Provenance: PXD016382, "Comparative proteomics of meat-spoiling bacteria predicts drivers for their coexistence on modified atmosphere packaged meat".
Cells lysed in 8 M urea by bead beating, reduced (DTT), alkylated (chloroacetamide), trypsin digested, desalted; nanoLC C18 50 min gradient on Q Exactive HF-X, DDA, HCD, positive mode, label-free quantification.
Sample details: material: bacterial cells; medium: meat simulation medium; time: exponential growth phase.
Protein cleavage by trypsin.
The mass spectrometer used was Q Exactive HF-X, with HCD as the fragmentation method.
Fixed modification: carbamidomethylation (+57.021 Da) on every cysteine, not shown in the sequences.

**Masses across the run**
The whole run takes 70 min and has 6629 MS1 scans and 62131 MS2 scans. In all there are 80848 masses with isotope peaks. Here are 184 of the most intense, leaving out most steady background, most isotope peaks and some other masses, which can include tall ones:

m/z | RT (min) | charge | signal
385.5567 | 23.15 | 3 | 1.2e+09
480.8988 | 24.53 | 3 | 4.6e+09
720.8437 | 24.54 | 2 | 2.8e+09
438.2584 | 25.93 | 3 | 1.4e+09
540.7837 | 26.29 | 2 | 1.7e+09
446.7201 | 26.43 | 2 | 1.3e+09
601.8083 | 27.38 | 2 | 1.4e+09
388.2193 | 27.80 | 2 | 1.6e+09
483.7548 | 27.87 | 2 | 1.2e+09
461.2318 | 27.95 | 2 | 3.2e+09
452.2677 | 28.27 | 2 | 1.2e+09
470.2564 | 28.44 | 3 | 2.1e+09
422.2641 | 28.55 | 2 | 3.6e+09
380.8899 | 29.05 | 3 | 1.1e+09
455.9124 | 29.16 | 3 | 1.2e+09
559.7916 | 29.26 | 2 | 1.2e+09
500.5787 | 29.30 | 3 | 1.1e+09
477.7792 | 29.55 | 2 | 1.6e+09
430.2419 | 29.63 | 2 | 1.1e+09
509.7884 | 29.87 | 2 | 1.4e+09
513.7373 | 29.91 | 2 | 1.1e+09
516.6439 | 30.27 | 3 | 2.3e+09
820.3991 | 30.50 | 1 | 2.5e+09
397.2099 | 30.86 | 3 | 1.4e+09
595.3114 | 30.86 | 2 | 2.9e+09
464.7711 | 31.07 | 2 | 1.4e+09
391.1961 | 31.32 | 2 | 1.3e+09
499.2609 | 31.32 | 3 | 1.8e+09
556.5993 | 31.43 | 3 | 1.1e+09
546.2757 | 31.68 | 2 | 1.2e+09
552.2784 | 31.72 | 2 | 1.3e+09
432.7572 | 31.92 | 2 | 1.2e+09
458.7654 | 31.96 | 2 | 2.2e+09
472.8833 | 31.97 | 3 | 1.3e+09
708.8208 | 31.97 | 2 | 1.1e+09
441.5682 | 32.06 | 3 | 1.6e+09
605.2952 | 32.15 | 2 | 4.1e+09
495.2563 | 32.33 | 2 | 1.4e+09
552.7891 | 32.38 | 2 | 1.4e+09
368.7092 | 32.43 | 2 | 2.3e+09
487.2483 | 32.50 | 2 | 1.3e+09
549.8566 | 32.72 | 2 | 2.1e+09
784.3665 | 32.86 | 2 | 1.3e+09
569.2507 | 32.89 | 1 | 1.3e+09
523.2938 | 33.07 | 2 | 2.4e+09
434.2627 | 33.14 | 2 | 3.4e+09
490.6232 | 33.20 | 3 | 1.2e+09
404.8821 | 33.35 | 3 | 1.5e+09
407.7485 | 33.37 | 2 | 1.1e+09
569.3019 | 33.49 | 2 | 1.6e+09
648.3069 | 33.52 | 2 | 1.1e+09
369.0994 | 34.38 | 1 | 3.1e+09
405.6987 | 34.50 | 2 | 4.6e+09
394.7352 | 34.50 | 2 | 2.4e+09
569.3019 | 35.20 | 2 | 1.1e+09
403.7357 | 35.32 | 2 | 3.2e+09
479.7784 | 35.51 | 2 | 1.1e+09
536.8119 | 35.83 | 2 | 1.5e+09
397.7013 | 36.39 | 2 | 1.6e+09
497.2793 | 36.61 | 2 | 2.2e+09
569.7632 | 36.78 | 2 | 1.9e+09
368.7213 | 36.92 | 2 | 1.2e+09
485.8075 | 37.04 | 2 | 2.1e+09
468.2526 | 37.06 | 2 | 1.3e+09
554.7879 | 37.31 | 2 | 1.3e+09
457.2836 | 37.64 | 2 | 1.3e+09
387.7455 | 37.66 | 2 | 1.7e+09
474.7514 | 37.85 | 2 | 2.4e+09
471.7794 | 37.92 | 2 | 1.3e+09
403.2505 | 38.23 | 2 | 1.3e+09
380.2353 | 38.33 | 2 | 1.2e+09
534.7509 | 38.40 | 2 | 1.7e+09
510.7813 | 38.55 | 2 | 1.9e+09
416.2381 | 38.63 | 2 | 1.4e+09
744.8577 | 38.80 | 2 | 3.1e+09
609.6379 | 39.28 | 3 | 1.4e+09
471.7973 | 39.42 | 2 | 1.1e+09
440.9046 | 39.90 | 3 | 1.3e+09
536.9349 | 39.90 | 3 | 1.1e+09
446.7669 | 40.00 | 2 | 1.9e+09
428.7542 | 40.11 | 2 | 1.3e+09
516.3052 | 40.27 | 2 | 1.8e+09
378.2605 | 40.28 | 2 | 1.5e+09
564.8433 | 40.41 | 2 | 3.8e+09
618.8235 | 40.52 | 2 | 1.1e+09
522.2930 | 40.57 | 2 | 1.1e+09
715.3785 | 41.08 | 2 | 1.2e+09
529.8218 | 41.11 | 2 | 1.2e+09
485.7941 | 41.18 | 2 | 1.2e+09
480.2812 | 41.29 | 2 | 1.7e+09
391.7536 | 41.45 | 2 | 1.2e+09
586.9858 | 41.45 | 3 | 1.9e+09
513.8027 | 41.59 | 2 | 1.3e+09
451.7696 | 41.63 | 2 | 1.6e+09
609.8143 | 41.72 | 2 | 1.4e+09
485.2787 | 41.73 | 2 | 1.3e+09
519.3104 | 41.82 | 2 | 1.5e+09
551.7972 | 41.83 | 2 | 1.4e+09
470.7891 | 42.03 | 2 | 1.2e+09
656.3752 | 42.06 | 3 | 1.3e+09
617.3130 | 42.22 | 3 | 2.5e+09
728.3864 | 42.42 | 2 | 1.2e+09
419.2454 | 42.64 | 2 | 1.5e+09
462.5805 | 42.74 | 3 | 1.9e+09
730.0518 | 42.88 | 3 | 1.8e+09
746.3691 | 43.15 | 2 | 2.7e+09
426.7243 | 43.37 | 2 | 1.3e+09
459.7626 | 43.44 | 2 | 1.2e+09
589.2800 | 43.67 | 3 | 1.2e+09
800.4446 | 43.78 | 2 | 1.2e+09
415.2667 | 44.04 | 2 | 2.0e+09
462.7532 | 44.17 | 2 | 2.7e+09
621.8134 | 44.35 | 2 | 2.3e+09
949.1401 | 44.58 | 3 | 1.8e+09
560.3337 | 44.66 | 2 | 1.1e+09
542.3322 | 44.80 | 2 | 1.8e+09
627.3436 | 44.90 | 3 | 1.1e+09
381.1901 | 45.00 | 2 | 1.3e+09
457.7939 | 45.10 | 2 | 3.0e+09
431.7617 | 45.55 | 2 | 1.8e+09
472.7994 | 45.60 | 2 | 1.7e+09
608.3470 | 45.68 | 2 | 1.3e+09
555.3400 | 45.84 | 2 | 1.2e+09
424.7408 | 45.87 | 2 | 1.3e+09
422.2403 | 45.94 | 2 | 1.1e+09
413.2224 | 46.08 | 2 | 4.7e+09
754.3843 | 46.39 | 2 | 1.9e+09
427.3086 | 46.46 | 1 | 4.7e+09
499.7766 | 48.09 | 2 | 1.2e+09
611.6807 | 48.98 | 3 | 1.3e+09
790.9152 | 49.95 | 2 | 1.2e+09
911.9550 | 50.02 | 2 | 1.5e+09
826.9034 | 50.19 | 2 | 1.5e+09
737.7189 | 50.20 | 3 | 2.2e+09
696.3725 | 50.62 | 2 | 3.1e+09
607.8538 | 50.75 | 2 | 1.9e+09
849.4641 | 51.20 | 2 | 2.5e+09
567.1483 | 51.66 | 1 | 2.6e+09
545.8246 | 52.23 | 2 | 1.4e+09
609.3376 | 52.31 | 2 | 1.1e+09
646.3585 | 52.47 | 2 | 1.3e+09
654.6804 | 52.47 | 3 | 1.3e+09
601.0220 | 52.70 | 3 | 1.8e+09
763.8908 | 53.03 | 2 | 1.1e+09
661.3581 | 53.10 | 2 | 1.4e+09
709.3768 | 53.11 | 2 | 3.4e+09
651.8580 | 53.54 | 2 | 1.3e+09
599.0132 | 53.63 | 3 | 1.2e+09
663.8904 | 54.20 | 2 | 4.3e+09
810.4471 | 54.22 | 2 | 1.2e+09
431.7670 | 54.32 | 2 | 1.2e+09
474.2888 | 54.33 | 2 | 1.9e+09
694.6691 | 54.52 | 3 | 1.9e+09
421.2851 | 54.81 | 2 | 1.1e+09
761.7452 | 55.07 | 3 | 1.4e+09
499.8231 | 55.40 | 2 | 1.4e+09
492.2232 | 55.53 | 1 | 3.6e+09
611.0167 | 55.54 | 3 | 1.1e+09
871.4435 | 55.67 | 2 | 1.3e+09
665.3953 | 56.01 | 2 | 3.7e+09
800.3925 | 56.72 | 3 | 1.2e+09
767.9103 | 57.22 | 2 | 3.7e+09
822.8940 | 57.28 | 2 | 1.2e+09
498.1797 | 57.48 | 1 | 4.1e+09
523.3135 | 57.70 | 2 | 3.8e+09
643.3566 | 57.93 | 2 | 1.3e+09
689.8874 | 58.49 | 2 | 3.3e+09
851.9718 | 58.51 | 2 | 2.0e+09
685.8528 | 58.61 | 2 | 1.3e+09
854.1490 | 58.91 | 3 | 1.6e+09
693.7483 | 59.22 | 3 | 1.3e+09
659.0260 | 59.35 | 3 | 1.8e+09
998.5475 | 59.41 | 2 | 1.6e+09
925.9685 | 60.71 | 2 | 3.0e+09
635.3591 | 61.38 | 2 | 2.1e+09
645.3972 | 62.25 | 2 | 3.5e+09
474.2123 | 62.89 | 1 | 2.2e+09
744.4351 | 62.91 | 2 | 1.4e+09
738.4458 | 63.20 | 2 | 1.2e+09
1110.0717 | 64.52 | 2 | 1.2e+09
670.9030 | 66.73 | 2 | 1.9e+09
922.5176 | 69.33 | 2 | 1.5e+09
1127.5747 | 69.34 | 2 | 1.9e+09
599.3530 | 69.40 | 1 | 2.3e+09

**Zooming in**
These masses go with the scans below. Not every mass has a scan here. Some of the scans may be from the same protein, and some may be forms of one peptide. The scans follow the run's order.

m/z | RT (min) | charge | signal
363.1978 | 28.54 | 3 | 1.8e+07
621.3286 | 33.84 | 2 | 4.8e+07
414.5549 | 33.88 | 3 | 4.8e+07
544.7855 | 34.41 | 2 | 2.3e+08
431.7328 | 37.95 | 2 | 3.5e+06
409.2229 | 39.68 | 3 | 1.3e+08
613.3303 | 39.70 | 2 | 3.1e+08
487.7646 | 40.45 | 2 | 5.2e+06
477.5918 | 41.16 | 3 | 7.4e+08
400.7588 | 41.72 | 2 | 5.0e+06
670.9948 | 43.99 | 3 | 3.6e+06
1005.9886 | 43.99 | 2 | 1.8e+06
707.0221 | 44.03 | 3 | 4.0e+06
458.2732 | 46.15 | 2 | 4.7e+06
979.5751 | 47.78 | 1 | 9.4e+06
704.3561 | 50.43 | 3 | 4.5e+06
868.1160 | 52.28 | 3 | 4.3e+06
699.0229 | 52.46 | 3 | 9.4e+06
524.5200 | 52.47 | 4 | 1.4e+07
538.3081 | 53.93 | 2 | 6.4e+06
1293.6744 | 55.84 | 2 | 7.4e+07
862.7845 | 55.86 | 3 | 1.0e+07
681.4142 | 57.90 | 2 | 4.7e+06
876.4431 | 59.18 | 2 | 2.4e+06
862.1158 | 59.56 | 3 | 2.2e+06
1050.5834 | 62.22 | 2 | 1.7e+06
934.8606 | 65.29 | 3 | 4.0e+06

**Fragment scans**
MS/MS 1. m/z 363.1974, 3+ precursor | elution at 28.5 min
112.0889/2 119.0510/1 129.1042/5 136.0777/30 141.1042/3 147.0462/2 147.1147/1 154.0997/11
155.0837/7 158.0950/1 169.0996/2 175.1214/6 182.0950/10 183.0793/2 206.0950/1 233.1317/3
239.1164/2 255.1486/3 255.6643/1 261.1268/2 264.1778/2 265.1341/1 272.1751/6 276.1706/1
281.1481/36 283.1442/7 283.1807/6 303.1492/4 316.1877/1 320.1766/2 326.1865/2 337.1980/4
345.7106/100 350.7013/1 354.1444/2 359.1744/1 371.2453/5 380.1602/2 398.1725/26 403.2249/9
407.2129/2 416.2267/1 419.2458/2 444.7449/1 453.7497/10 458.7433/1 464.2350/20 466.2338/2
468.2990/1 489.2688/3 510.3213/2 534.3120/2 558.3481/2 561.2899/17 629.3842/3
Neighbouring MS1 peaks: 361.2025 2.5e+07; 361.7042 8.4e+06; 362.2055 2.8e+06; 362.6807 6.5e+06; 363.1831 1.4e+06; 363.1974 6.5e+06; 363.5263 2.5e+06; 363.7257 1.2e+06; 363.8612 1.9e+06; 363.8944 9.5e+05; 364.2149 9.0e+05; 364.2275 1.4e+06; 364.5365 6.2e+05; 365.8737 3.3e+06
Assignment: unknown

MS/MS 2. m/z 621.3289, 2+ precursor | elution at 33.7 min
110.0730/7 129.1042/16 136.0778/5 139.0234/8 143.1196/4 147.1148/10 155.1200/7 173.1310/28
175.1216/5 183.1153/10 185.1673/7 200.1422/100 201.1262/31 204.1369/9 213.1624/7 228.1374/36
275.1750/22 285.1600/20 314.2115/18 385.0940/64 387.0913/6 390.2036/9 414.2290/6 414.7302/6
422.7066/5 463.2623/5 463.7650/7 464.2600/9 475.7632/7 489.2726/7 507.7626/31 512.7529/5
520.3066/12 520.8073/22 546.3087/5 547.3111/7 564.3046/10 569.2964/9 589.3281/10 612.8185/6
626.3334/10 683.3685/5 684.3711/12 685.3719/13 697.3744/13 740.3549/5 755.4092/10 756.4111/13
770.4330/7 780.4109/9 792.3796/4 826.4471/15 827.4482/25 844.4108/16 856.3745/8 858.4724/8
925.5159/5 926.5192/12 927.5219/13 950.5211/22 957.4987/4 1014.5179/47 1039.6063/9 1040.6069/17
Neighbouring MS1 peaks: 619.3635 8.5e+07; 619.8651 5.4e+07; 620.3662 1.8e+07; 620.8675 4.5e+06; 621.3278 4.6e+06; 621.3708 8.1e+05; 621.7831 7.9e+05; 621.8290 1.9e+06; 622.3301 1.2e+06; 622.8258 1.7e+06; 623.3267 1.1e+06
Assignment: NIGIM[Oxidation]AHVDAGK, very strong
From: Elongation factor G (fusA, A0AAW9K0S9)
Labelled peaks: 110.0730 immonium H | 129.1042 y1-H2O | 147.1148 y1 | 200.1422 a2 | 204.1369 y2 | 228.1374 b2 | 275.1750 y3 | 285.1600 b3 | 390.2036 y4 | 422.7066 y8++ | 475.7632 y10-CH4SO++ | 489.2726 y5 | 507.7626 y10++ | 564.3046 y11++ | 589.3281 prec-CH4SO++ | 612.8185 prec-NH3++ | 626.3334 y6 | 697.3744 y7 | 780.4109 y8-CH4SO | 844.4108 y8 | 950.5211 y10-CH4SO | 957.4987 y9 | 1014.5179 y10

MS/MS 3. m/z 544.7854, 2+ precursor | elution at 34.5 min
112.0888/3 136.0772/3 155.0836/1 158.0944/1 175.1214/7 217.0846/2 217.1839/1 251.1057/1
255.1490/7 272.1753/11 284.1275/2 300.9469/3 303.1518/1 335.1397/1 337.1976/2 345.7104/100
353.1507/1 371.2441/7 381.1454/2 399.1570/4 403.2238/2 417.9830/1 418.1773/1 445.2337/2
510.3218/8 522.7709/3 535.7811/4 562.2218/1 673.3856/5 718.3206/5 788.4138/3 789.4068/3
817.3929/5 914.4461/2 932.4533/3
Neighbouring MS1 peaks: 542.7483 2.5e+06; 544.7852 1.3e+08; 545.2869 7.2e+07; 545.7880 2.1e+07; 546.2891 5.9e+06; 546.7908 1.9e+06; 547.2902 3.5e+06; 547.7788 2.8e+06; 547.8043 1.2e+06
Assignment: [Gln->pyro-Glu]-QATDYRVPR, very strong
From: Elongation factor G (fusA, A0AAW9K0S9)
Labelled peaks: 112.0888 immonium R-NH3 | 136.0772 immonium Y | 155.0836 a2 | 158.0944 y1-NH3 | 175.1214 y1 | 217.0846 internal TD | 255.1490 y2-NH3 | 272.1753 y2 | 284.1275 b3 | 337.1976 y5-NH3++ | 345.7104 y5++ | 371.2441 y3 | 381.1454 b4-H2O | 399.1570 b4 | 403.2238 y6++ | 445.2337 y7-NH3++ | 510.3218 y4-NH3 | 535.7811 prec-H2O++ | 562.2218 b5 | 673.3856 y5-NH3 | 718.3206 b6 | 788.4138 y6-NH3 | 817.3929 b7 | 914.4461 b8

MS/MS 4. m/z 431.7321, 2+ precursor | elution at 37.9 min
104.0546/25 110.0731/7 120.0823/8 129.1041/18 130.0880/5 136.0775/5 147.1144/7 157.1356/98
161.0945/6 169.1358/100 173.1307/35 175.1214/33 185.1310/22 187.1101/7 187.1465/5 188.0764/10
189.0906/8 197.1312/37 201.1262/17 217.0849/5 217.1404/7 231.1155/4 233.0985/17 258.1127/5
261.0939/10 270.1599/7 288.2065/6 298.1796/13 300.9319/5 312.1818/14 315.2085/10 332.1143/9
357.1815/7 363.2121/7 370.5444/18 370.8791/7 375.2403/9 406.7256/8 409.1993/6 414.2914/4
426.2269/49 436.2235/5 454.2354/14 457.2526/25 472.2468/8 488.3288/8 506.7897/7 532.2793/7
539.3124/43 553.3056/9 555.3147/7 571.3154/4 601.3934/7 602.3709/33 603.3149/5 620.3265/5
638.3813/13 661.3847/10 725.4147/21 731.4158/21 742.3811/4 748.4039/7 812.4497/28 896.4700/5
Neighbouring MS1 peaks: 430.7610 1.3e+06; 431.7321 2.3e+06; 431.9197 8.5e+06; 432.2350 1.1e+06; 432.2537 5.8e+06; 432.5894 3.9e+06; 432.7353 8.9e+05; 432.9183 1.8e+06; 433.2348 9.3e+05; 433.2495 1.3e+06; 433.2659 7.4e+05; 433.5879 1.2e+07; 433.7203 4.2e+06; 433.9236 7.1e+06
Assignment: MENLSIR, very strong
From: ABC transporter ATP-binding protein (RAK27_02125, A0AAW9JZ84)
Labelled peaks: 104.0546 immonium M | 175.1214 y1 | 233.0985 a2 | 261.0939 b2 | 288.2065 y2 | 375.2403 y3 | 488.3288 y4 | 602.3709 y5 | 731.4158 y6
Likely also present: AIPVTSSVINHR, charge 3, m/z 431.92; its peaks: 185.1310 b2 | 312.1818 y2 | 426.2269 y3 | 539.3124 y4 | 638.3813 y5 | 725.4147 y6 | 812.4497 y7

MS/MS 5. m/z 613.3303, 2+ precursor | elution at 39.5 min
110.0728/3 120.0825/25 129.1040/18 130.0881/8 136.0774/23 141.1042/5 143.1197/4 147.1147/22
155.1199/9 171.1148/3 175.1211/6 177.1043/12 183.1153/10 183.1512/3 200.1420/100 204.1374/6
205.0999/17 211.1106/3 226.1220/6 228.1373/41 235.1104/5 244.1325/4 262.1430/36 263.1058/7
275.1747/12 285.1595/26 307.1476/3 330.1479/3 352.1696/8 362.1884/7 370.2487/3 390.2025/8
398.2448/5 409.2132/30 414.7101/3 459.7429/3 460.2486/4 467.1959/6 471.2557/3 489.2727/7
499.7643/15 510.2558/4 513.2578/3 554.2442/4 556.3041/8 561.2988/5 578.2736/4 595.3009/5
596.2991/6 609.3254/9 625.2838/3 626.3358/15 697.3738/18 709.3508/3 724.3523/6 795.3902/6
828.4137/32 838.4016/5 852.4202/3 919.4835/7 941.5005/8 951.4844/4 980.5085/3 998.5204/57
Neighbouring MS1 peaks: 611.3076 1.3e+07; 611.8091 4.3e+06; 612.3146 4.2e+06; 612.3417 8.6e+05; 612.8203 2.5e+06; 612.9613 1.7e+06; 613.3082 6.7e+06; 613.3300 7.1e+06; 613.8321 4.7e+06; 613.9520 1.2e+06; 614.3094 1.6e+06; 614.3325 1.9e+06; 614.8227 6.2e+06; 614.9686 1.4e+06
Against scan 2, this peptide measures about 16.00 Da lighter. The peaks in common include scan 2's b3, y1, y2, y3, y4, y5, y6 and y7. Shifted by that mass, divided by the ion's charge: scan 2's y8 to 828.4137, y8++ to 414.7101, y9 to 941.5005, y10 to 998.5204, y10++ to 499.7643.
Assignment: NIGIMAHVDAGK, very strong
From: Elongation factor G (fusA, A0AAW9K0S9)
Labelled peaks: 110.0728 immonium H | 129.1040 y1-H2O | 130.0881 y1-NH3 | 143.1197 internal IG-CO | 147.1147 y1 | 171.1148 internal IG | 200.1420 a2 | 204.1374 y2 | 211.1106 b2-NH3 | 228.1373 b2 | 275.1747 y3 | 285.1595 b3 | 370.2487 a4 | 390.2025 y4 | 398.2448 b4 | 414.7101 y8++ | 471.2557 y9++ | 489.2727 y5 | 499.7643 y10++ | 556.3041 y11++ | 626.3358 y6 | 697.3738 y7 | 828.4137 y8 | 941.5005 y9 | 951.4844 b9 | 980.5085 y10-H2O | 998.5204 y10

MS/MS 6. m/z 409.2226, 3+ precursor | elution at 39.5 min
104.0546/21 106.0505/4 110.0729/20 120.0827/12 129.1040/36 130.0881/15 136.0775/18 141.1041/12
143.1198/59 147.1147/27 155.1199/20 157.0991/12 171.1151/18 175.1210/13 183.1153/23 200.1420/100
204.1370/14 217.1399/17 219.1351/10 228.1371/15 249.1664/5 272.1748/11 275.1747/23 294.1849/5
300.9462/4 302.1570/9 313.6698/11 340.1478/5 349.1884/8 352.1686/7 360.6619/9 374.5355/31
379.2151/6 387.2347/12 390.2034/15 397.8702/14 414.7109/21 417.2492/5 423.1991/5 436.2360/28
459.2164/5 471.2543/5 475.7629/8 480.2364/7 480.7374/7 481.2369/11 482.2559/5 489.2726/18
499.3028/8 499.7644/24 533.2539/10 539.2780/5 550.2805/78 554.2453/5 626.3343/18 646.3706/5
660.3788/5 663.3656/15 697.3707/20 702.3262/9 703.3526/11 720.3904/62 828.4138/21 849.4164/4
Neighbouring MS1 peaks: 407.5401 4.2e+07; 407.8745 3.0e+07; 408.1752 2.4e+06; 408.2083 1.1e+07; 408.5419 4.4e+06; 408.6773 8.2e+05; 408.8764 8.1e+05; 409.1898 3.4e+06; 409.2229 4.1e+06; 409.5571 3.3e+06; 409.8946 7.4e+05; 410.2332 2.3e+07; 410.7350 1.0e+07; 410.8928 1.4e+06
The same neutral mass as scan 5, at another charge and at about the same time. Recurring here: that scan's y4, y5, y6, y7, y8, y8++, y9++ and y10++.
Assignment: NIGIMAHVDAGK, very strong
From: Elongation factor G (fusA, A0AAW9K0S9)
Labelled peaks: 104.0546 immonium M | 110.0729 immonium H | 129.1040 y1-H2O | 130.0881 y1-NH3 | 147.1147 y1 | 200.1420 a2 | 204.1370 y2 | 228.1371 b2 | 275.1747 y3 | 302.1570 internal GIM | 313.6698 y6++ | 340.1478 internal MAH | 349.1884 y7++ | 352.1686 internal HVD | 390.2034 y4 | 414.7109 y8++ | 471.2543 y9++ | 489.2726 y5 | 499.7644 y10++ | 626.3343 y6 | 697.3707 y7 | 828.4138 y8

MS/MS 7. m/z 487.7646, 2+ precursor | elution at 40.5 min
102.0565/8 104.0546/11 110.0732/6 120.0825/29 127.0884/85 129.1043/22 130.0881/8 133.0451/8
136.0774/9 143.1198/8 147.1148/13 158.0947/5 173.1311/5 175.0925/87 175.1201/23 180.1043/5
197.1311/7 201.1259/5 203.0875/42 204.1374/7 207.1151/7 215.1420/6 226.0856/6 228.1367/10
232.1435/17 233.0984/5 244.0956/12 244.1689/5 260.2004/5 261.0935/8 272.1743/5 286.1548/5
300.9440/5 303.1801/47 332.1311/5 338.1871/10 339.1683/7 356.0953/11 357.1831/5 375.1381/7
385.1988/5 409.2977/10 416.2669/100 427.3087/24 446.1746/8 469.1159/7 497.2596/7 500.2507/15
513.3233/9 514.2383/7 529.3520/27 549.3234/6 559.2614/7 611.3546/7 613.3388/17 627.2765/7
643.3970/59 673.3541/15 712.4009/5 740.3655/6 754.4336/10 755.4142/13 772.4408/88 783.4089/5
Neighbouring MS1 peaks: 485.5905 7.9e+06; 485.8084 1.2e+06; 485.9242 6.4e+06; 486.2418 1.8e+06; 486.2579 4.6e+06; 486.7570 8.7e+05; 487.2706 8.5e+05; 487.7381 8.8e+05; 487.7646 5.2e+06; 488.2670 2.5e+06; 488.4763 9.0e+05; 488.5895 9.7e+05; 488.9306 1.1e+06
Assignment: AMENIIAGR, very strong
From: ABC transporter ATP-binding protein (RAK27_02125, A0AAW9JZ84)
Labelled peaks: 102.0565 immonium E | 104.0546 immonium M | 158.0947 y1-NH3 | 175.0925 a2 | 175.1201 y1 | 203.0875 b2 | 226.0856 internal EN-H2O | 228.1367 internal NI | 232.1435 y2 | 233.0984 internal ME-CO | 244.0956 internal EN | 261.0935 internal ME | 286.1548 y3-NH3 | 303.1801 y3 | 332.1311 b3 | 339.1683 internal ENI-H2O | 357.1831 internal ENI | 375.1381 internal MEN | 416.2669 y4 | 446.1746 b4 | 529.3520 y5 | 559.2614 b5 | 643.3970 y6 | 754.4336 y7-H2O | 755.4142 y7-NH3 | 772.4408 y7

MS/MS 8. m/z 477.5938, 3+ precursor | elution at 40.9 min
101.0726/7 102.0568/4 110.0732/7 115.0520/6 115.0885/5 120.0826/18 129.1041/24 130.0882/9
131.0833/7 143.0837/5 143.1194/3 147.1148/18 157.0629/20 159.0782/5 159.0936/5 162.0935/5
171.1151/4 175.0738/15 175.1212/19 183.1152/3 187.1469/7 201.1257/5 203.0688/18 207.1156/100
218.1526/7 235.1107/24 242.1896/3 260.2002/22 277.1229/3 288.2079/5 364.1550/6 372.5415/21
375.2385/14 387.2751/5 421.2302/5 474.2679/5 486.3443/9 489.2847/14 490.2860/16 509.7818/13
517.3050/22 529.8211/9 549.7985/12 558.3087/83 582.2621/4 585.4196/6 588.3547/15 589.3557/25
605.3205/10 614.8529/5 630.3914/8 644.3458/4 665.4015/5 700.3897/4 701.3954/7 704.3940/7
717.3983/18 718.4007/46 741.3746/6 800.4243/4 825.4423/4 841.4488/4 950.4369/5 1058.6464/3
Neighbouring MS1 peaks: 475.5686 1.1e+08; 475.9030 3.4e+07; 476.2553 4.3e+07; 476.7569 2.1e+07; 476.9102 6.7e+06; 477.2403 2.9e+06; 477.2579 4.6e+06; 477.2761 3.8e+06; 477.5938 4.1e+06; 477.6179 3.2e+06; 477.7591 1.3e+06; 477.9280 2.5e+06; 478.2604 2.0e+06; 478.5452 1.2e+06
Assignment: SDIPAFRPGDTVR, strong
From: Large ribosomal subunit protein bL19 (rplS, A0AAW9K6U5)
Labelled peaks: 120.0826 immonium F | 175.0738 a2 | 175.1212 y1 | 203.0688 b2 | 372.5415 y10+++ | 375.2385 y3 | 474.2679 y8++ | 509.7818 y9++ | 549.7985 y10-NH3++ | 558.3087 y10++ | 614.8529 y11++ | 644.3458 y6

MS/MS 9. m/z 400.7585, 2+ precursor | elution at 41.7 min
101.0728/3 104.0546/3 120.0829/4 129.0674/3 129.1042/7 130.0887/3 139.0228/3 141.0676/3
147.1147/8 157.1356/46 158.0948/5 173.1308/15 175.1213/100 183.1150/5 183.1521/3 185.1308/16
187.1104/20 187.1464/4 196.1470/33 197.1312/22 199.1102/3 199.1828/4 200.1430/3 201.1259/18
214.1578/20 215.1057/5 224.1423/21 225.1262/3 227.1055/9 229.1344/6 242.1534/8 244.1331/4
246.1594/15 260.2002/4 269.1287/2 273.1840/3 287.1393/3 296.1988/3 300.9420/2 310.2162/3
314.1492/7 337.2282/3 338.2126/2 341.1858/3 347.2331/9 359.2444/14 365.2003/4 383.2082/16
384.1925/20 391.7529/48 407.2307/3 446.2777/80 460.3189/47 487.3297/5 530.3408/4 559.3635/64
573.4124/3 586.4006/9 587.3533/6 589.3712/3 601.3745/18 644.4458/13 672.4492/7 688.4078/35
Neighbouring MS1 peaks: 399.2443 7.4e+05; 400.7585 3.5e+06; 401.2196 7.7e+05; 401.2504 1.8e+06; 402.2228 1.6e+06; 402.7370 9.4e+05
Assignment: QLISIAR, very strong
From: ABC transporter ATP-binding protein (RAK27_02125, A0AAW9JZ84)
Labelled peaks: 101.0728 a1 | 157.1356 internal IA-CO | 158.0948 y1-NH3 | 173.1308 internal IS-CO | 175.1213 y1 | 183.1150 internal IS-H2O | 185.1308 internal IA | 201.1259 internal IS | 214.1578 a2 | 224.1423 b2-H2O | 225.1262 b2-NH3 | 229.1344 y2-NH3 | 242.1534 b2 | 246.1594 y2 | 337.2282 b3-H2O | 338.2126 b3-NH3 | 359.2444 y3 | 391.7529 prec-H2O++ | 446.2777 y4 | 559.3635 y5 | 672.4492 y6

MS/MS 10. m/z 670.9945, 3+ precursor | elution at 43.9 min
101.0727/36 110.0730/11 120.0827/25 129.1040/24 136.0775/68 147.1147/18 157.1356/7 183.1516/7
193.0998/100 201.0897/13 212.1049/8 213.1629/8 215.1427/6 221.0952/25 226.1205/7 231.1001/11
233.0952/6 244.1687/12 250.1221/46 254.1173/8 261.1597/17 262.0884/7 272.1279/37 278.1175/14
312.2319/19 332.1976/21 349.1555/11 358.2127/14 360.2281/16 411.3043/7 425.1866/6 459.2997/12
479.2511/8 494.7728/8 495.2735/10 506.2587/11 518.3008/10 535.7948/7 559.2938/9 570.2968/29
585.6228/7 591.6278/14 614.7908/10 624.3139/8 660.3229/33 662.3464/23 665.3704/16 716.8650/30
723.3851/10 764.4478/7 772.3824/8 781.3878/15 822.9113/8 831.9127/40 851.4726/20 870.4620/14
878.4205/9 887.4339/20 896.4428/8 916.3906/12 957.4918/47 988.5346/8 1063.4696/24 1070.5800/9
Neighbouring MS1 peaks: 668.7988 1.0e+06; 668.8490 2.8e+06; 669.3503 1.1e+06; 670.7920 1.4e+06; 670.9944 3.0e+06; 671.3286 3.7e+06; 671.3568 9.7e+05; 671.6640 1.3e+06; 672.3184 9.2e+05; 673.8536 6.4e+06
Assignment: GYQTEISDEHSVFSVGQK, very strong
From: ABC transporter ATP-binding protein (RAK27_02125, A0AAW9JZ84)
Labelled peaks: 101.0727 immonium Q | 110.0730 immonium H | 120.0827 immonium F | 129.1040 y1-H2O | 136.0775 immonium Y | 147.1147 y1 | 193.0998 a2 | 221.0952 b2 | 231.1001 internal TE | 332.1976 y3 | 349.1555 b3 | 494.7728 y9++ | 495.2735 y9++ 13C | 518.3008 y5 | 559.2938 y10++ | 660.3229 y12++ | 665.3704 y6 | 716.8650 y13++ | 764.4478 y7 | 772.3824 y14-H2O++ | 781.3878 y14++ | 822.9113 y15-H2O++ | 831.9127 y15++ | 851.4726 y8 | 887.4339 y16-NH3++ | 988.5346 y9

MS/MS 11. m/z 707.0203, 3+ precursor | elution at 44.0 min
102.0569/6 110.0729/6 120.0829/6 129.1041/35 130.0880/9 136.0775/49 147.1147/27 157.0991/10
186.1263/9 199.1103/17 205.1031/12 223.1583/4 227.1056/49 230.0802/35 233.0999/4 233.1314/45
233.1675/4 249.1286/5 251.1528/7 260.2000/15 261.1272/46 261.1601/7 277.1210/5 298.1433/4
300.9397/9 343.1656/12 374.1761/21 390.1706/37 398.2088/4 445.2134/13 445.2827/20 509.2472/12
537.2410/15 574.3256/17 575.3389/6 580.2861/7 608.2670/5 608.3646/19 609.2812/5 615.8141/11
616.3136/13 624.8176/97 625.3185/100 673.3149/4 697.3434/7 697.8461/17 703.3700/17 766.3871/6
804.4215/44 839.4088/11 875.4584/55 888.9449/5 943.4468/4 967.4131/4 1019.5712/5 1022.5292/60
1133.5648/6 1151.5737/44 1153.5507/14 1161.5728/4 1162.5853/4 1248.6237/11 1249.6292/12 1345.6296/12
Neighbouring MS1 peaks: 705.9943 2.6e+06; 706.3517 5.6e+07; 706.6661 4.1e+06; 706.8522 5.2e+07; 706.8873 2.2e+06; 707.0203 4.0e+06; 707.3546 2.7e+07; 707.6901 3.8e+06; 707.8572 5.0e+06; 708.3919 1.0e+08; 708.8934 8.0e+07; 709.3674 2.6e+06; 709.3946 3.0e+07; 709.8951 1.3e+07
Assignment: DNIVFGKPEATDAEVEDAAK, strong
From: ABC transporter ATP-binding protein (RAK27_02125, A0AAW9JZ84)
Labelled peaks: 102.0569 immonium E | 120.0829 immonium F | 129.1041 y1-H2O | 130.0880 y1-NH3 | 147.1147 y1 | 230.0802 b2 | 343.1656 b3 | 673.3149 y13++ | 839.4088 y16++ | 888.9449 y17++ | 1345.6296 y13
Likely also present: YPEFATEEGQLK, charge 2, m/z 706.35; its peaks: 260.2000 y2 | 261.1272 b2 | 390.1706 b3 | 445.2827 y4 | 537.2410 b4 | 574.3256 y5 | 703.3700 y6 | 804.4215 y7 | 875.4584 y8 | 967.4131 b8 | 1022.5292 y9 | 1151.5737 y10 | 1248.6237 y11

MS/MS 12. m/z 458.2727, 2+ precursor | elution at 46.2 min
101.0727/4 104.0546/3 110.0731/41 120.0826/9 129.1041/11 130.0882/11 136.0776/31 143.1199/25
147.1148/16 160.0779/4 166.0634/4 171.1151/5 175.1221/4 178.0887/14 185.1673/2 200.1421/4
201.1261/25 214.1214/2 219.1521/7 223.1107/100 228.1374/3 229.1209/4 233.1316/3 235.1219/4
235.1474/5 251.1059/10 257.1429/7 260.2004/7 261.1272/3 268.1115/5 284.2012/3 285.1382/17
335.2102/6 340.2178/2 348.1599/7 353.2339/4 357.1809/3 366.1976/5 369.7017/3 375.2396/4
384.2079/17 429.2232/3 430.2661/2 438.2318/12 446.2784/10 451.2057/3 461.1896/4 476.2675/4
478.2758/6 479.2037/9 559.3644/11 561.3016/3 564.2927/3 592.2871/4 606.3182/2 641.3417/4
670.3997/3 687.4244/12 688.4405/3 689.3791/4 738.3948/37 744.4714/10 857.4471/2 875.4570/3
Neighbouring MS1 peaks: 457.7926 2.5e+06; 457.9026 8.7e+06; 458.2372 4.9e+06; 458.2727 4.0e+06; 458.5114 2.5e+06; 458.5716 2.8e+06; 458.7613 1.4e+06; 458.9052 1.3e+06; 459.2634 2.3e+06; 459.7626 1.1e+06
Assignment: DIQLASLR, strong
From: ABC transporter ATP-binding protein (RAK27_02125, A0AAW9JZ84)
Labelled peaks: 101.0727 immonium Q | 175.1221 y1 | 201.1261 a2 | 229.1209 b2 | 335.2102 y6-H2O++ | 357.1809 b3 | 375.2396 y3 | 446.2784 y4 | 559.3644 y5 | 670.3997 y6-NH3 | 687.4244 y6
Likely also present: SYVFHPYSMIK, charge 3, m/z 457.90; its peaks: 147.1148 y1 | 251.1059 b2 | 260.2004 y2 | 478.2758 y4 | 641.3417 y5 | 738.3948 y6 | 875.4570 y7

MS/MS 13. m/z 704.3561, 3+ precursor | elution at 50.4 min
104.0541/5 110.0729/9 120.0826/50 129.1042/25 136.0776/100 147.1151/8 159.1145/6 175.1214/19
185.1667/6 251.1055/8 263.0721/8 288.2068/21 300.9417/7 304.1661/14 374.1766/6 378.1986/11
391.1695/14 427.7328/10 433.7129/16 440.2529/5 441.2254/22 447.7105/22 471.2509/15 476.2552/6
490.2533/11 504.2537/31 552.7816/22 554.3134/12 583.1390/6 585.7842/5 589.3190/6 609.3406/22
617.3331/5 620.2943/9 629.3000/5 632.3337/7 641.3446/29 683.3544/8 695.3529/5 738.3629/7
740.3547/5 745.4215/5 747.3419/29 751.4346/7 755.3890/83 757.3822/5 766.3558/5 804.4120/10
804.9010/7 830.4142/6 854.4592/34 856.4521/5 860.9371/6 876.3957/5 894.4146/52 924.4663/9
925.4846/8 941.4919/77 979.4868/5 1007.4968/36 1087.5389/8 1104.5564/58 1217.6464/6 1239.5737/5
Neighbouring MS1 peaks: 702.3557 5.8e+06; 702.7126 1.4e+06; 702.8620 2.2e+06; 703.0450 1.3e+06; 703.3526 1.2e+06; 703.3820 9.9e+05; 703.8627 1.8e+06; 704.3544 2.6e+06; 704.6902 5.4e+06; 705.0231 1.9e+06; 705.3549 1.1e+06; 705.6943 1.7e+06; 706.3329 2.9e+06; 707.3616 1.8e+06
Assignment: M[Oxidation]DKIGADFLYSVNSLHER, very strong
From: Elongation factor G (fusA, A0AAW9K0S9)
Labelled peaks: 104.0541 immonium M | 110.0729 immonium H | 120.0826 immonium F | 136.0776 immonium Y | 175.1214 y1 | 251.1055 internal YS | 263.0721 b2 | 304.1661 y2 | 374.1766 b7++ | 378.1986 y6++ | 391.1695 b3 | 427.7328 y7++ | 440.2529 b4-CH4SO | 441.2254 y3 | 447.7105 b8++ | 471.2509 y8++ | 504.2537 b4 | 552.7816 y9++ | 554.3134 y4 | 585.7842 b10++ | 620.2943 b11-H2O++ | 629.3000 b11++ | 641.3446 y5 | 738.3629 y6-NH3 | 747.3419 b7 | 755.3890 y6 | 804.4120 y14++ | 830.4142 b8-CH4SO | 854.4592 y7 | 860.9371 y15++ | 876.3957 b8-H2O | 894.4146 b8 | 924.4663 y8-NH3 | 941.4919 y8 | 1007.4968 b9 | 1087.5389 y9-NH3 | 1104.5564 y9 | 1217.6464 y10 | 1239.5737 b11-H2O

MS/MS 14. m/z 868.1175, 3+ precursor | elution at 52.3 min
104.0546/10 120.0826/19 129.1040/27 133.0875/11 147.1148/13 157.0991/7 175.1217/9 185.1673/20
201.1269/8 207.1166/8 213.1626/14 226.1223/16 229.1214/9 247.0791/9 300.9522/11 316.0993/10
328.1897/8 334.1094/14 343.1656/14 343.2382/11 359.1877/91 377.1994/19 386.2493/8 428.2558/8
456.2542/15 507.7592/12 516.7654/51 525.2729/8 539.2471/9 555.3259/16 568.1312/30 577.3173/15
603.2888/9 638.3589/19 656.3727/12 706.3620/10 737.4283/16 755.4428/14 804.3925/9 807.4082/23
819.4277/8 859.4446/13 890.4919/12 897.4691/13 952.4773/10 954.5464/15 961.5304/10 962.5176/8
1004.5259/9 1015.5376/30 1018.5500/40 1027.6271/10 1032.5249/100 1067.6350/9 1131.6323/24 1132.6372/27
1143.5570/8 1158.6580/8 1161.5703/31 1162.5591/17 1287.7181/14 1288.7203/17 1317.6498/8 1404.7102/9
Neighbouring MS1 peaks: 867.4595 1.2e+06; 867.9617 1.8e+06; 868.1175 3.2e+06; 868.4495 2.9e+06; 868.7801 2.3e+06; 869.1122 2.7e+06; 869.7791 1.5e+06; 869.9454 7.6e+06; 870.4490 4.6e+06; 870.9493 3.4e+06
Assignment: VLDGAVTVLDSQSGVEPQTETVW[Oxidation]R, strong
From: Elongation factor G (fusA, A0AAW9K0S9)
Labelled peaks: 175.1217 y1 | 185.1673 a2 | 213.1626 b2 | 328.1897 b3 | 343.1656 internal DGAV | 359.1877 y2-H2O | 377.1994 y2 | 428.2558 a5 | 456.2542 b5 | 507.7592 y8-H2O++ | 516.7654 y8++ | 555.3259 b6 | 577.3173 y4 | 638.3589 b7-H2O | 656.3727 b7 | 706.3620 y5 | 737.4283 b8-H2O | 755.4428 b8 | 807.4082 y6 | 1032.5249 y8 | 1143.5570 y9-H2O | 1161.5703 y9 | 1317.6498 y11 | 1404.7102 y12

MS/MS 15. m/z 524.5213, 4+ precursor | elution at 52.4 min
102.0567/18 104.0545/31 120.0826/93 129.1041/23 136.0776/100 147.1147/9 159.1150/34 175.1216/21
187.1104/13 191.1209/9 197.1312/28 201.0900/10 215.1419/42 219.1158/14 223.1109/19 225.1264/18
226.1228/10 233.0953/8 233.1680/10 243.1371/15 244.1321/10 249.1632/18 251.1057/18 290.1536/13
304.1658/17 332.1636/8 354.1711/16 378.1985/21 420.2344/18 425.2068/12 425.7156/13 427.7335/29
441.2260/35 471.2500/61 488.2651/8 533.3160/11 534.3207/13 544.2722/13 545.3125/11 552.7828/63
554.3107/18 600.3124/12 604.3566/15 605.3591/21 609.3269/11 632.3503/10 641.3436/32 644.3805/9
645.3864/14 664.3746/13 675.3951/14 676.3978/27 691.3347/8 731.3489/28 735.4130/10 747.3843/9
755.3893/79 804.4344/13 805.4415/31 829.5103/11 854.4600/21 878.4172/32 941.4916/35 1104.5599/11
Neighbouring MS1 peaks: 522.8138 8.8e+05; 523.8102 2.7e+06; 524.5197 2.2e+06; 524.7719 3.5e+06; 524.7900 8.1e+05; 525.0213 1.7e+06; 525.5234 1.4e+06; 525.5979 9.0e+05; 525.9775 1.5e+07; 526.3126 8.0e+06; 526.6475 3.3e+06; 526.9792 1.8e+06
Relative to scan 13, this peptide measures about 15.99 Da lighter. Recurring here: scan 13's y6, y6++, y7, y7++, y8, y8++, y9 and y9++. Moved by the same mass: that scan's b4 to 488.2651, b7 to 731.3489, b8 to 878.4172.
Assignment: MDKIGADFLYSVNSLHER, very strong
From: Elongation factor G (fusA, A0AAW9K0S9)
Labelled peaks: 102.0567 immonium E | 104.0545 immonium M | 120.0826 immonium F | 136.0776 immonium Y | 159.1150 internal SV-CO | 175.1216 y1 | 187.1104 internal SV | 223.1109 internal YS-CO | 233.0953 internal YS-H2O | 244.1321 internal DK | 251.1057 internal YS | 304.1658 y2 | 378.1985 y6++ | 427.7335 y7++ | 441.2260 y3 | 471.2500 y8++ | 488.2651 b4 | 544.2722 y9-NH3++ | 552.7828 y9++ | 554.3107 y4 | 609.3269 y10++ | 641.3436 y5 | 731.3489 b7 | 755.3893 y6 | 854.4600 y7 | 878.4172 b8 | 941.4916 y8 | 1104.5599 y9

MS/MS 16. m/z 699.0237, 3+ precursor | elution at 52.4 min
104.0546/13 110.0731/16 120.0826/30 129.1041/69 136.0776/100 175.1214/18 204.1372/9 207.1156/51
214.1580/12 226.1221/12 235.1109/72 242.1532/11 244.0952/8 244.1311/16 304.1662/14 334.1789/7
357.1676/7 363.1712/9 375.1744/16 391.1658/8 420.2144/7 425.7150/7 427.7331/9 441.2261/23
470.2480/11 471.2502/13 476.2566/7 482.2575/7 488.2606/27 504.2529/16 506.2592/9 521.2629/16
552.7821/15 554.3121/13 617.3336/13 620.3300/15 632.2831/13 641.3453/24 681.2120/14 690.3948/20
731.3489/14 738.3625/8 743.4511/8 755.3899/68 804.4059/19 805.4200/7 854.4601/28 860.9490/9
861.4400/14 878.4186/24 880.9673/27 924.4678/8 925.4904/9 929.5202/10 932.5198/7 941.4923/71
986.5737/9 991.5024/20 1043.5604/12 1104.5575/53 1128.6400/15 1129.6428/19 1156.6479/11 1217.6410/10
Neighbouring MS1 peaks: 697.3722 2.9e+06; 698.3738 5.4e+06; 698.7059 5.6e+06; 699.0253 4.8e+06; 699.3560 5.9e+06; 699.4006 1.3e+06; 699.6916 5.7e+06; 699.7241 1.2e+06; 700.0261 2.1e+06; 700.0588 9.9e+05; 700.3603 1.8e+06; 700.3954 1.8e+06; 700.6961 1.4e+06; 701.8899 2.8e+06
Same neutral mass as scan 15, at another charge and at about the same time. The peaks in common include scan 15's y5, y6, y7, y7++, y8, y8++, y9 and y9++.
Assignment: MDKIGADFLYSVNSLHER, very strong
From: Elongation factor G (fusA, A0AAW9K0S9)
Labelled peaks: 104.0546 immonium M | 110.0731 immonium H | 120.0826 immonium F | 136.0776 immonium Y | 175.1214 y1 | 244.0952 internal GAD | 244.1311 internal DK | 304.1662 y2 | 357.1676 b3-H2O | 375.1744 b3 | 391.1658 internal GADF | 427.7331 y7++ | 441.2261 y3 | 470.2480 b4-H2O | 471.2502 y8++ | 488.2606 b4 | 552.7821 y9++ | 554.3121 y4 | 641.3453 y5 | 731.3489 b7 | 738.3625 y6-NH3 | 755.3899 y6 | 804.4059 y14++ | 854.4601 y7 | 860.9490 y15++ | 878.4186 b8 | 924.4678 y8-NH3 | 941.4923 y8 | 991.5024 b9 | 1104.5575 y9 | 1217.6410 y10
Likely also present: QLLNGEEALALAR, charge 2, m/z 699.40; its peaks: 242.1532 b2 | 743.4511 y7 | 929.5202 y9 | 1043.5604 y10 | 1156.6479 y11

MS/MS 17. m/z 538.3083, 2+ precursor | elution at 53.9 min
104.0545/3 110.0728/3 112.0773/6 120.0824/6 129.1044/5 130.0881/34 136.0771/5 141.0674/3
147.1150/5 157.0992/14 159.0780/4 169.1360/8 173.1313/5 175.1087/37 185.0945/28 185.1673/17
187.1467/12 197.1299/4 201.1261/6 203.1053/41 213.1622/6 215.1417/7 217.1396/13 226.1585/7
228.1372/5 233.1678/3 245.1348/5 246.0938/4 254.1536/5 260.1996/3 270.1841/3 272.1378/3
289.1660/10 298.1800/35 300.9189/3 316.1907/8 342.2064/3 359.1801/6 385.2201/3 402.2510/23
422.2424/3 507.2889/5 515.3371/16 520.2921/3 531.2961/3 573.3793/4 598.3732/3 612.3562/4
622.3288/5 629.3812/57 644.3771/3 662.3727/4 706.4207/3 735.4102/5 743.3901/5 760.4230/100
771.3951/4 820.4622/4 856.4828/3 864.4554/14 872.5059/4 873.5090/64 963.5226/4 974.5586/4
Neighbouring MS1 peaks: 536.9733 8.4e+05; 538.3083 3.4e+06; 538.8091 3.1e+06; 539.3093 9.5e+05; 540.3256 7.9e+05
Assignment: TTIMNLLNR, very strong
From: ABC transporter ATP-binding protein (RAK27_02125, A0AAW9JZ84)
Labelled peaks: 104.0545 immonium M | 175.1087 a2 | 185.0945 b2-H2O | 187.1467 internal TI-CO | 197.1299 internal TI-H2O | 203.1053 b2 | 215.1417 internal TI | 217.1396 internal IM-CO | 228.1372 internal NL | 245.1348 internal IM | 246.0938 internal MN | 272.1378 y2-NH3 | 289.1660 y2 | 298.1800 b3-H2O | 316.1907 b3 | 359.1801 internal IMN | 385.2201 y3-NH3 | 402.2510 y3 | 515.3371 y4 | 612.3562 y5-NH3 | 629.3812 y5 | 743.3901 y6-NH3 | 760.4230 y6 | 856.4828 y7-NH3 | 873.5090 y7 | 974.5586 y8

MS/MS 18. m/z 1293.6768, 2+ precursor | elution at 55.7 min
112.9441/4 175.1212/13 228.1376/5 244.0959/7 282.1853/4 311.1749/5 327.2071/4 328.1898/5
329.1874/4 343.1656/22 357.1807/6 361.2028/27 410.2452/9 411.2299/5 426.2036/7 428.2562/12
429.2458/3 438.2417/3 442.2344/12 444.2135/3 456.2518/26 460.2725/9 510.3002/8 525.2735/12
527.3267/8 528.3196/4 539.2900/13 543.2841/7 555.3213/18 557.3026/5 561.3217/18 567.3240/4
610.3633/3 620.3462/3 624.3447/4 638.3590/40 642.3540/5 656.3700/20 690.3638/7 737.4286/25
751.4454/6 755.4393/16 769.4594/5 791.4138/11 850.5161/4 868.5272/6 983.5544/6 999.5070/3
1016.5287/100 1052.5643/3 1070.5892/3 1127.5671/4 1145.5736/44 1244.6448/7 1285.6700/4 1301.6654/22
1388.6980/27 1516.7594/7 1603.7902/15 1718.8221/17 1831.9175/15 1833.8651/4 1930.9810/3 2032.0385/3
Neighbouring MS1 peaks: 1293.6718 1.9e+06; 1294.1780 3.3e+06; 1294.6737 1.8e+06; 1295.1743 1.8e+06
Against scan 14, the neutral mass is about 15.99 Da lighter. Shared peaks include scan 14's b3, b5, b6, b7, b8 and y1. Shifted by that mass: scan 14's y2 to 361.2028, y4 to 561.3217, y5 to 690.3638, y6 to 791.4138, y8 to 1016.5287.
Assignment: VLDGAVTVLDSQSGVEPQTETVWR, very strong
From: Elongation factor G (fusA, A0AAW9K0S9)
Labelled peaks: 175.1212 y1 | 228.1376 internal GAV | 244.0959 internal DGA | 328.1898 b3 | 329.1874 internal GAVT | 343.1656 internal DGAV | 357.1807 internal LDGA | 361.2028 y2 | 428.2562 a5 | 438.2417 b5-H2O | 444.2135 internal LDSQ | 456.2518 b5 | 460.2725 y3 | 527.3267 a6 | 555.3213 b6 | 561.3217 y4 | 638.3590 b7-H2O | 656.3700 b7 | 690.3638 y5 | 737.4286 b8-H2O | 755.4393 b8 | 791.4138 y6 | 850.5161 b9-H2O | 868.5272 b9 | 983.5544 b10 | 999.5070 y8-NH3 | 1016.5287 y8 | 1070.5892 b11 | 1127.5671 y9-H2O | 1145.5736 y9 | 1244.6448 y10 | 1285.6700 b13 | 1301.6654 y11 | 1388.6980 y12 | 1516.7594 y13 | 1603.7902 y14 | 1718.8221 y15 | 1831.9175 y16 | 1930.9810 y17 | 2032.0385 y18

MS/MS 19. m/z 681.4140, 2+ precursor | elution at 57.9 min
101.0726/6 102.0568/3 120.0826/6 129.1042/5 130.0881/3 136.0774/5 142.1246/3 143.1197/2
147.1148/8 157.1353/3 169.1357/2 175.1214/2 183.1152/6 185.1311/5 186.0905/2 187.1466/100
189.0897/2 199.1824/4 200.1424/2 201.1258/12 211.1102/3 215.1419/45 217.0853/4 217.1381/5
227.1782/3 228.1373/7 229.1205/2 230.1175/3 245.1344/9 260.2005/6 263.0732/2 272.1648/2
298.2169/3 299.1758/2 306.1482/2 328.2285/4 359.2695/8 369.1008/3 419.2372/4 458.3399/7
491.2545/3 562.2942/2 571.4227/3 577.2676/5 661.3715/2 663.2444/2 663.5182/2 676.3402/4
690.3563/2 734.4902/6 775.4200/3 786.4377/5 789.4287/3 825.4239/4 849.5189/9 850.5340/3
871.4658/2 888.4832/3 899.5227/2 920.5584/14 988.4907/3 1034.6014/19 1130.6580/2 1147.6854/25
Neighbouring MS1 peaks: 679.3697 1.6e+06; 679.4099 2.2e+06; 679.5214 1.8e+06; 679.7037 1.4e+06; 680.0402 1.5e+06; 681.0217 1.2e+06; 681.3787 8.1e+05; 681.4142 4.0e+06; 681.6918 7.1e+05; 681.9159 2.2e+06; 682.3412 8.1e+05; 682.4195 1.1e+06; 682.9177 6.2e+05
Assignment: TILNADYIVVLK, very strong
From: ABC transporter ATP-binding protein (RAK27_02125, A0AAW9JZ84)
Labelled peaks: 129.1042 y1-H2O | 130.0881 y1-NH3 | 136.0774 immonium Y | 147.1148 y1 | 186.0905 internal NA | 187.1466 a2 | 199.1824 internal IL-CO | 200.1424 internal LN-CO | 215.1419 b2 | 227.1782 internal IL | 228.1373 internal LN | 260.2005 y2 | 299.1758 internal LNA | 328.2285 b3 | 359.2695 y3 | 458.3399 y4 | 491.2545 internal DYIV | 571.4227 y5 | 734.4902 y6 | 849.5189 y7 | 920.5584 y8 | 1034.6014 y9 | 1130.6580 y10-NH3 | 1147.6854 y10

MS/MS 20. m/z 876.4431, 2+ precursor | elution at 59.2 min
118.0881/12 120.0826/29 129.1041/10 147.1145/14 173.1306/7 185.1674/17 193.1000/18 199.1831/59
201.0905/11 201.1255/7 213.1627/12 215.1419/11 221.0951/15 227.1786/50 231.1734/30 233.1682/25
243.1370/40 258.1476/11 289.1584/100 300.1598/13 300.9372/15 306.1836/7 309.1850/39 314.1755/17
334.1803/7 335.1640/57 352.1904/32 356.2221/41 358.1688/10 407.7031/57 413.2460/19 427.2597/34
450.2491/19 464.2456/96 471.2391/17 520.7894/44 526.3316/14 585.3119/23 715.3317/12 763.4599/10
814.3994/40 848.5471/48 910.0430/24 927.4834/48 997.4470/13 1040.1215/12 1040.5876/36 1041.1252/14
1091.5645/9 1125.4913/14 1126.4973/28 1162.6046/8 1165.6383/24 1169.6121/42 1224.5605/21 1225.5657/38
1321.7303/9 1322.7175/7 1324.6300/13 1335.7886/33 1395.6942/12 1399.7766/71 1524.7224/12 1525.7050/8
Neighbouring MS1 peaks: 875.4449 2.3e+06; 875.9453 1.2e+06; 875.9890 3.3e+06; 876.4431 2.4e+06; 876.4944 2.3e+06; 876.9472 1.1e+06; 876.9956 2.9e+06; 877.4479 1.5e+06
Assignment: LIEAVVETDEDLM[Oxidation]MK, weak / LIEAVVETDEDLMM[Oxidation]K, very weak
Localization is not certain.
From: a variant or close relative of Elongation factor G (fusA, A0AAW9K0S9)
Labelled peaks under the best match: 129.1041 y1-H2O | 147.1145 y1 | 199.1831 a2 | 227.1786 b2 | 356.2221 b3 | 427.2597 b4 | 526.3316 b5 | 1525.7050 y13

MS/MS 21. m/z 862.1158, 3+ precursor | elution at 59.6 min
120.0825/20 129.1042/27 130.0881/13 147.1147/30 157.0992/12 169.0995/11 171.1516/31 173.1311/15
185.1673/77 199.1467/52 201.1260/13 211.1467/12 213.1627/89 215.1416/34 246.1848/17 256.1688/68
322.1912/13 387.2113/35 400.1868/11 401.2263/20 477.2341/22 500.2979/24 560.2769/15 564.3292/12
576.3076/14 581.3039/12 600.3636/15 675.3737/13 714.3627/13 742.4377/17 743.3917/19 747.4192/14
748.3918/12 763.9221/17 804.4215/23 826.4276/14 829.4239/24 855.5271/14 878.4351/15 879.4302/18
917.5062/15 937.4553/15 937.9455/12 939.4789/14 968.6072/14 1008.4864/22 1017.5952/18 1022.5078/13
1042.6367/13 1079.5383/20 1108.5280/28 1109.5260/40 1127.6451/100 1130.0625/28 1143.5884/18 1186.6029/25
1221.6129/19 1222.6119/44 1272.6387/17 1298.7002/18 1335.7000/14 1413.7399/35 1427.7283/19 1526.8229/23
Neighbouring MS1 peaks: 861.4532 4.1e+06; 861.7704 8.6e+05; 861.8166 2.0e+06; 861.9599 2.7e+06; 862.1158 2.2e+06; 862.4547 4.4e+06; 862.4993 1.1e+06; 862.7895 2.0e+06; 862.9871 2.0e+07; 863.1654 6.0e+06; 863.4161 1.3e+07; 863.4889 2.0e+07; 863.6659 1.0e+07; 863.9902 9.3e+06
Assignment: IVITNGLEEETIEGFIEHNEAVK, strong
From: ABC transporter ATP-binding protein (RAK27_02125, A0AAW9JZ84)
Labelled peaks: 120.0825 immonium F | 129.1042 y1-H2O | 130.0881 y1-NH3 | 147.1147 y1 | 185.1673 a2 | 213.1627 b2 | 246.1848 y2 | 826.4276 y7 | 937.4553 y16++ | 1022.5078 y18++ | 1079.5383 y19++ | 1130.0625 y20++ | 1143.5884 y10 | 1186.6029 y21++ | 1272.6387 y11
Likely also present: VVIDGNPLLEVVSQDK, charge 2, m/z 862.98; its peaks: 199.1467 b2 | 477.2341 y4 | 576.3076 y5 | 675.3737 y6 | 804.4215 y7 | 917.5062 y8 | 1127.6451 y10 | 1413.7399 y13 | 1526.8229 y14

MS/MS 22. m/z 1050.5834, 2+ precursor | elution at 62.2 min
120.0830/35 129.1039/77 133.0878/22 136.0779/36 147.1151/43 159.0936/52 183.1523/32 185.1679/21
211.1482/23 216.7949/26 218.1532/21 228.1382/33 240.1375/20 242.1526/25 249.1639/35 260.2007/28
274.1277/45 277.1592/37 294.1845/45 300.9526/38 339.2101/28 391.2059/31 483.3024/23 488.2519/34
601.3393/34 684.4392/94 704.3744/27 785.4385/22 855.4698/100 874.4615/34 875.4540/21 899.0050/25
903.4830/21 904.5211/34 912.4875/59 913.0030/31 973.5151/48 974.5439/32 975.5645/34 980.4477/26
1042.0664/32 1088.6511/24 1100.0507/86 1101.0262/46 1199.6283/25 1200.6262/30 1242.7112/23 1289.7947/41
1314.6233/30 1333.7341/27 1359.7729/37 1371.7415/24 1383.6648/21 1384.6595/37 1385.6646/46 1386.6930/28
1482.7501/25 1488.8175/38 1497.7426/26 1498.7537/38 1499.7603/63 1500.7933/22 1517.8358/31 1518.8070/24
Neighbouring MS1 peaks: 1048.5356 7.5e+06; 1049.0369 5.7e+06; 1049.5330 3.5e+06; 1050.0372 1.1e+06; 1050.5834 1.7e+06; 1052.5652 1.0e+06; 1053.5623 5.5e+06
Assignment: AGLEGALEN[Deamidated]GVLAGYPLVDIK, strong
From: a variant or close relative of Elongation factor G (fusA, A0AAW9K0S9)
Labelled peaks: 129.1039 y1-H2O | 136.0779 immonium Y | 147.1151 y1 | 242.1526 b3 | 260.2007 y2 | 684.4392 y6 | 904.5211 y8 | 975.5645 y9 | 1042.0664 prec-NH3++ | 1088.6511 y10 | 1359.7729 y13 | 1488.8175 y14

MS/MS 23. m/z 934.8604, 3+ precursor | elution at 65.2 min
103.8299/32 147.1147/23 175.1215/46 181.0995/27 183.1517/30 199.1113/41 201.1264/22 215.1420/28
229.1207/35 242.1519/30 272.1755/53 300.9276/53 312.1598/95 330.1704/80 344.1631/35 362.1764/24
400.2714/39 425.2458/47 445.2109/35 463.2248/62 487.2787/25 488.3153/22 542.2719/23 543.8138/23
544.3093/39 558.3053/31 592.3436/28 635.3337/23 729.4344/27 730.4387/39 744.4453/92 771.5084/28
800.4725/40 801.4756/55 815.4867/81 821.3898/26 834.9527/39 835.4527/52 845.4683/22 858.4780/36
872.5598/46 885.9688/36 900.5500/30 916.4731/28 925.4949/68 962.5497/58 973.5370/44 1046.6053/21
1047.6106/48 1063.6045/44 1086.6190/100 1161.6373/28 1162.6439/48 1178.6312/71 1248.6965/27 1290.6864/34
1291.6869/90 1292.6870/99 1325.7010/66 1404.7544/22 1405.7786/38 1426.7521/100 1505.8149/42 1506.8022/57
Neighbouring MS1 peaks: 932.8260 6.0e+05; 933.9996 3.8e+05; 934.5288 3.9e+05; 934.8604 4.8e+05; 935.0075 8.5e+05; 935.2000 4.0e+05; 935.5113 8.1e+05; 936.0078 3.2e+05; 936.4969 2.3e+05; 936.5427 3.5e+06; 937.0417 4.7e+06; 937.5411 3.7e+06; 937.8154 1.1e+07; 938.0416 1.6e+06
Assignment: LQANAHPIQLPIGAEDNFTGIIDLIK picked at isotope +1, strong
From: a variant or close relative of Elongation factor G (fusA, A0AAW9K0S9)
Labelled peaks: 147.1147 y1 | 242.1519 b2 | 487.2787 b9++ | 488.3153 y4 | 543.8138 b10++ | 592.3436 b11++ | 635.3337 b6 | 771.5084 y7 | 834.9527 b16++ | 835.4527 b16++ 13C | 845.4683 b8 | 858.4780 y16++ | 872.5598 y8 | 973.5370 b9 | 1086.6190 b10 | 1248.6965 y11 | 1505.8149 y14

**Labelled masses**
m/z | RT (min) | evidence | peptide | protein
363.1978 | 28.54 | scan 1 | unknown | -
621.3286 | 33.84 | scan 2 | NIGIM[Oxidation]AHVDAGK | fusA
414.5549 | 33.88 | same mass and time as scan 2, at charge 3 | NIGIM[Oxidation]AHVDAGK | fusA
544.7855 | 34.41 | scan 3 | [Gln->pyro-Glu]-QATDYRVPR | fusA
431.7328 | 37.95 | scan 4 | MENLSIR | ABC transporter ATP-binding protein (A0AAW9JZ84)
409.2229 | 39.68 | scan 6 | NIGIMAHVDAGK | fusA
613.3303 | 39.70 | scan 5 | NIGIMAHVDAGK | fusA
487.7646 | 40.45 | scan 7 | AMENIIAGR | ABC transporter ATP-binding protein (A0AAW9JZ84)
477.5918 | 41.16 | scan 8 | SDIPAFRPGDTVR | rplS
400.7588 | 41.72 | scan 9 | QLISIAR | ABC transporter ATP-binding protein (A0AAW9JZ84)
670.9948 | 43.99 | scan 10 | GYQTEISDEHSVFSVGQK | ABC transporter ATP-binding protein (A0AAW9JZ84)
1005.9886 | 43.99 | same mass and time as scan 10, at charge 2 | GYQTEISDEHSVFSVGQK | ABC transporter ATP-binding protein (A0AAW9JZ84)
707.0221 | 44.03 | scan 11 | DNIVFGKPEATDAEVEDAAK | ABC transporter ATP-binding protein (A0AAW9JZ84)
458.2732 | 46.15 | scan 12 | DIQLASLR | ABC transporter ATP-binding protein (A0AAW9JZ84)
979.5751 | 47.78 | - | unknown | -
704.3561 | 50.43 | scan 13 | M[Oxidation]DKIGADFLYSVNSLHER | fusA
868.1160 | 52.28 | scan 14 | VLDGAVTVLDSQSGVEPQTETVW[Oxidation]R | fusA
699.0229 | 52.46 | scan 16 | MDKIGADFLYSVNSLHER | fusA
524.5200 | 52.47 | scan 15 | MDKIGADFLYSVNSLHER | fusA
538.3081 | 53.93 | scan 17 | TTIMNLLNR | ABC transporter ATP-binding protein (A0AAW9JZ84)
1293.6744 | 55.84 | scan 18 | VLDGAVTVLDSQSGVEPQTETVWR | fusA
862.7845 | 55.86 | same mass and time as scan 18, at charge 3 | VLDGAVTVLDSQSGVEPQTETVWR | fusA
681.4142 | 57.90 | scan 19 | TILNADYIVVLK | ABC transporter ATP-binding protein (A0AAW9JZ84)
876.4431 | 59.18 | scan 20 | LIEAVVETDEDLM[Oxidation]MK (site uncertain) | a variant or close relative of fusA
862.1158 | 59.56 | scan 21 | IVITNGLEEETIEGFIEHNEAVK | ABC transporter ATP-binding protein (A0AAW9JZ84)
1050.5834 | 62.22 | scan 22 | AGLEGALEN[Deamidated]GVLAGYPLVDIK | a variant or close relative of fusA
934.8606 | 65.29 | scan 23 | LQANAHPIQLPIGAEDNFTGIIDLIK picked at isotope +1 | a variant or close relative of fusA

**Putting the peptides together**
- Scans 2, 3, 5, 6, 13, 14, 15, 16, 18, 20, 22 and 23: 7 peptides of Elongation factor G (fusA, A0AAW9K0S9) or of its close relatives.
- Scans 4, 7, 9, 10, 11, 12, 17, 19 and 21: 9 peptides of ABC transporter ATP-binding protein (RAK27_02125, A0AAW9JZ84). These scans cover residues 112-118, 220-242, 391-399, 417-424, 443-462, 476-500, 529-537 and 548-559 of its 590 residues.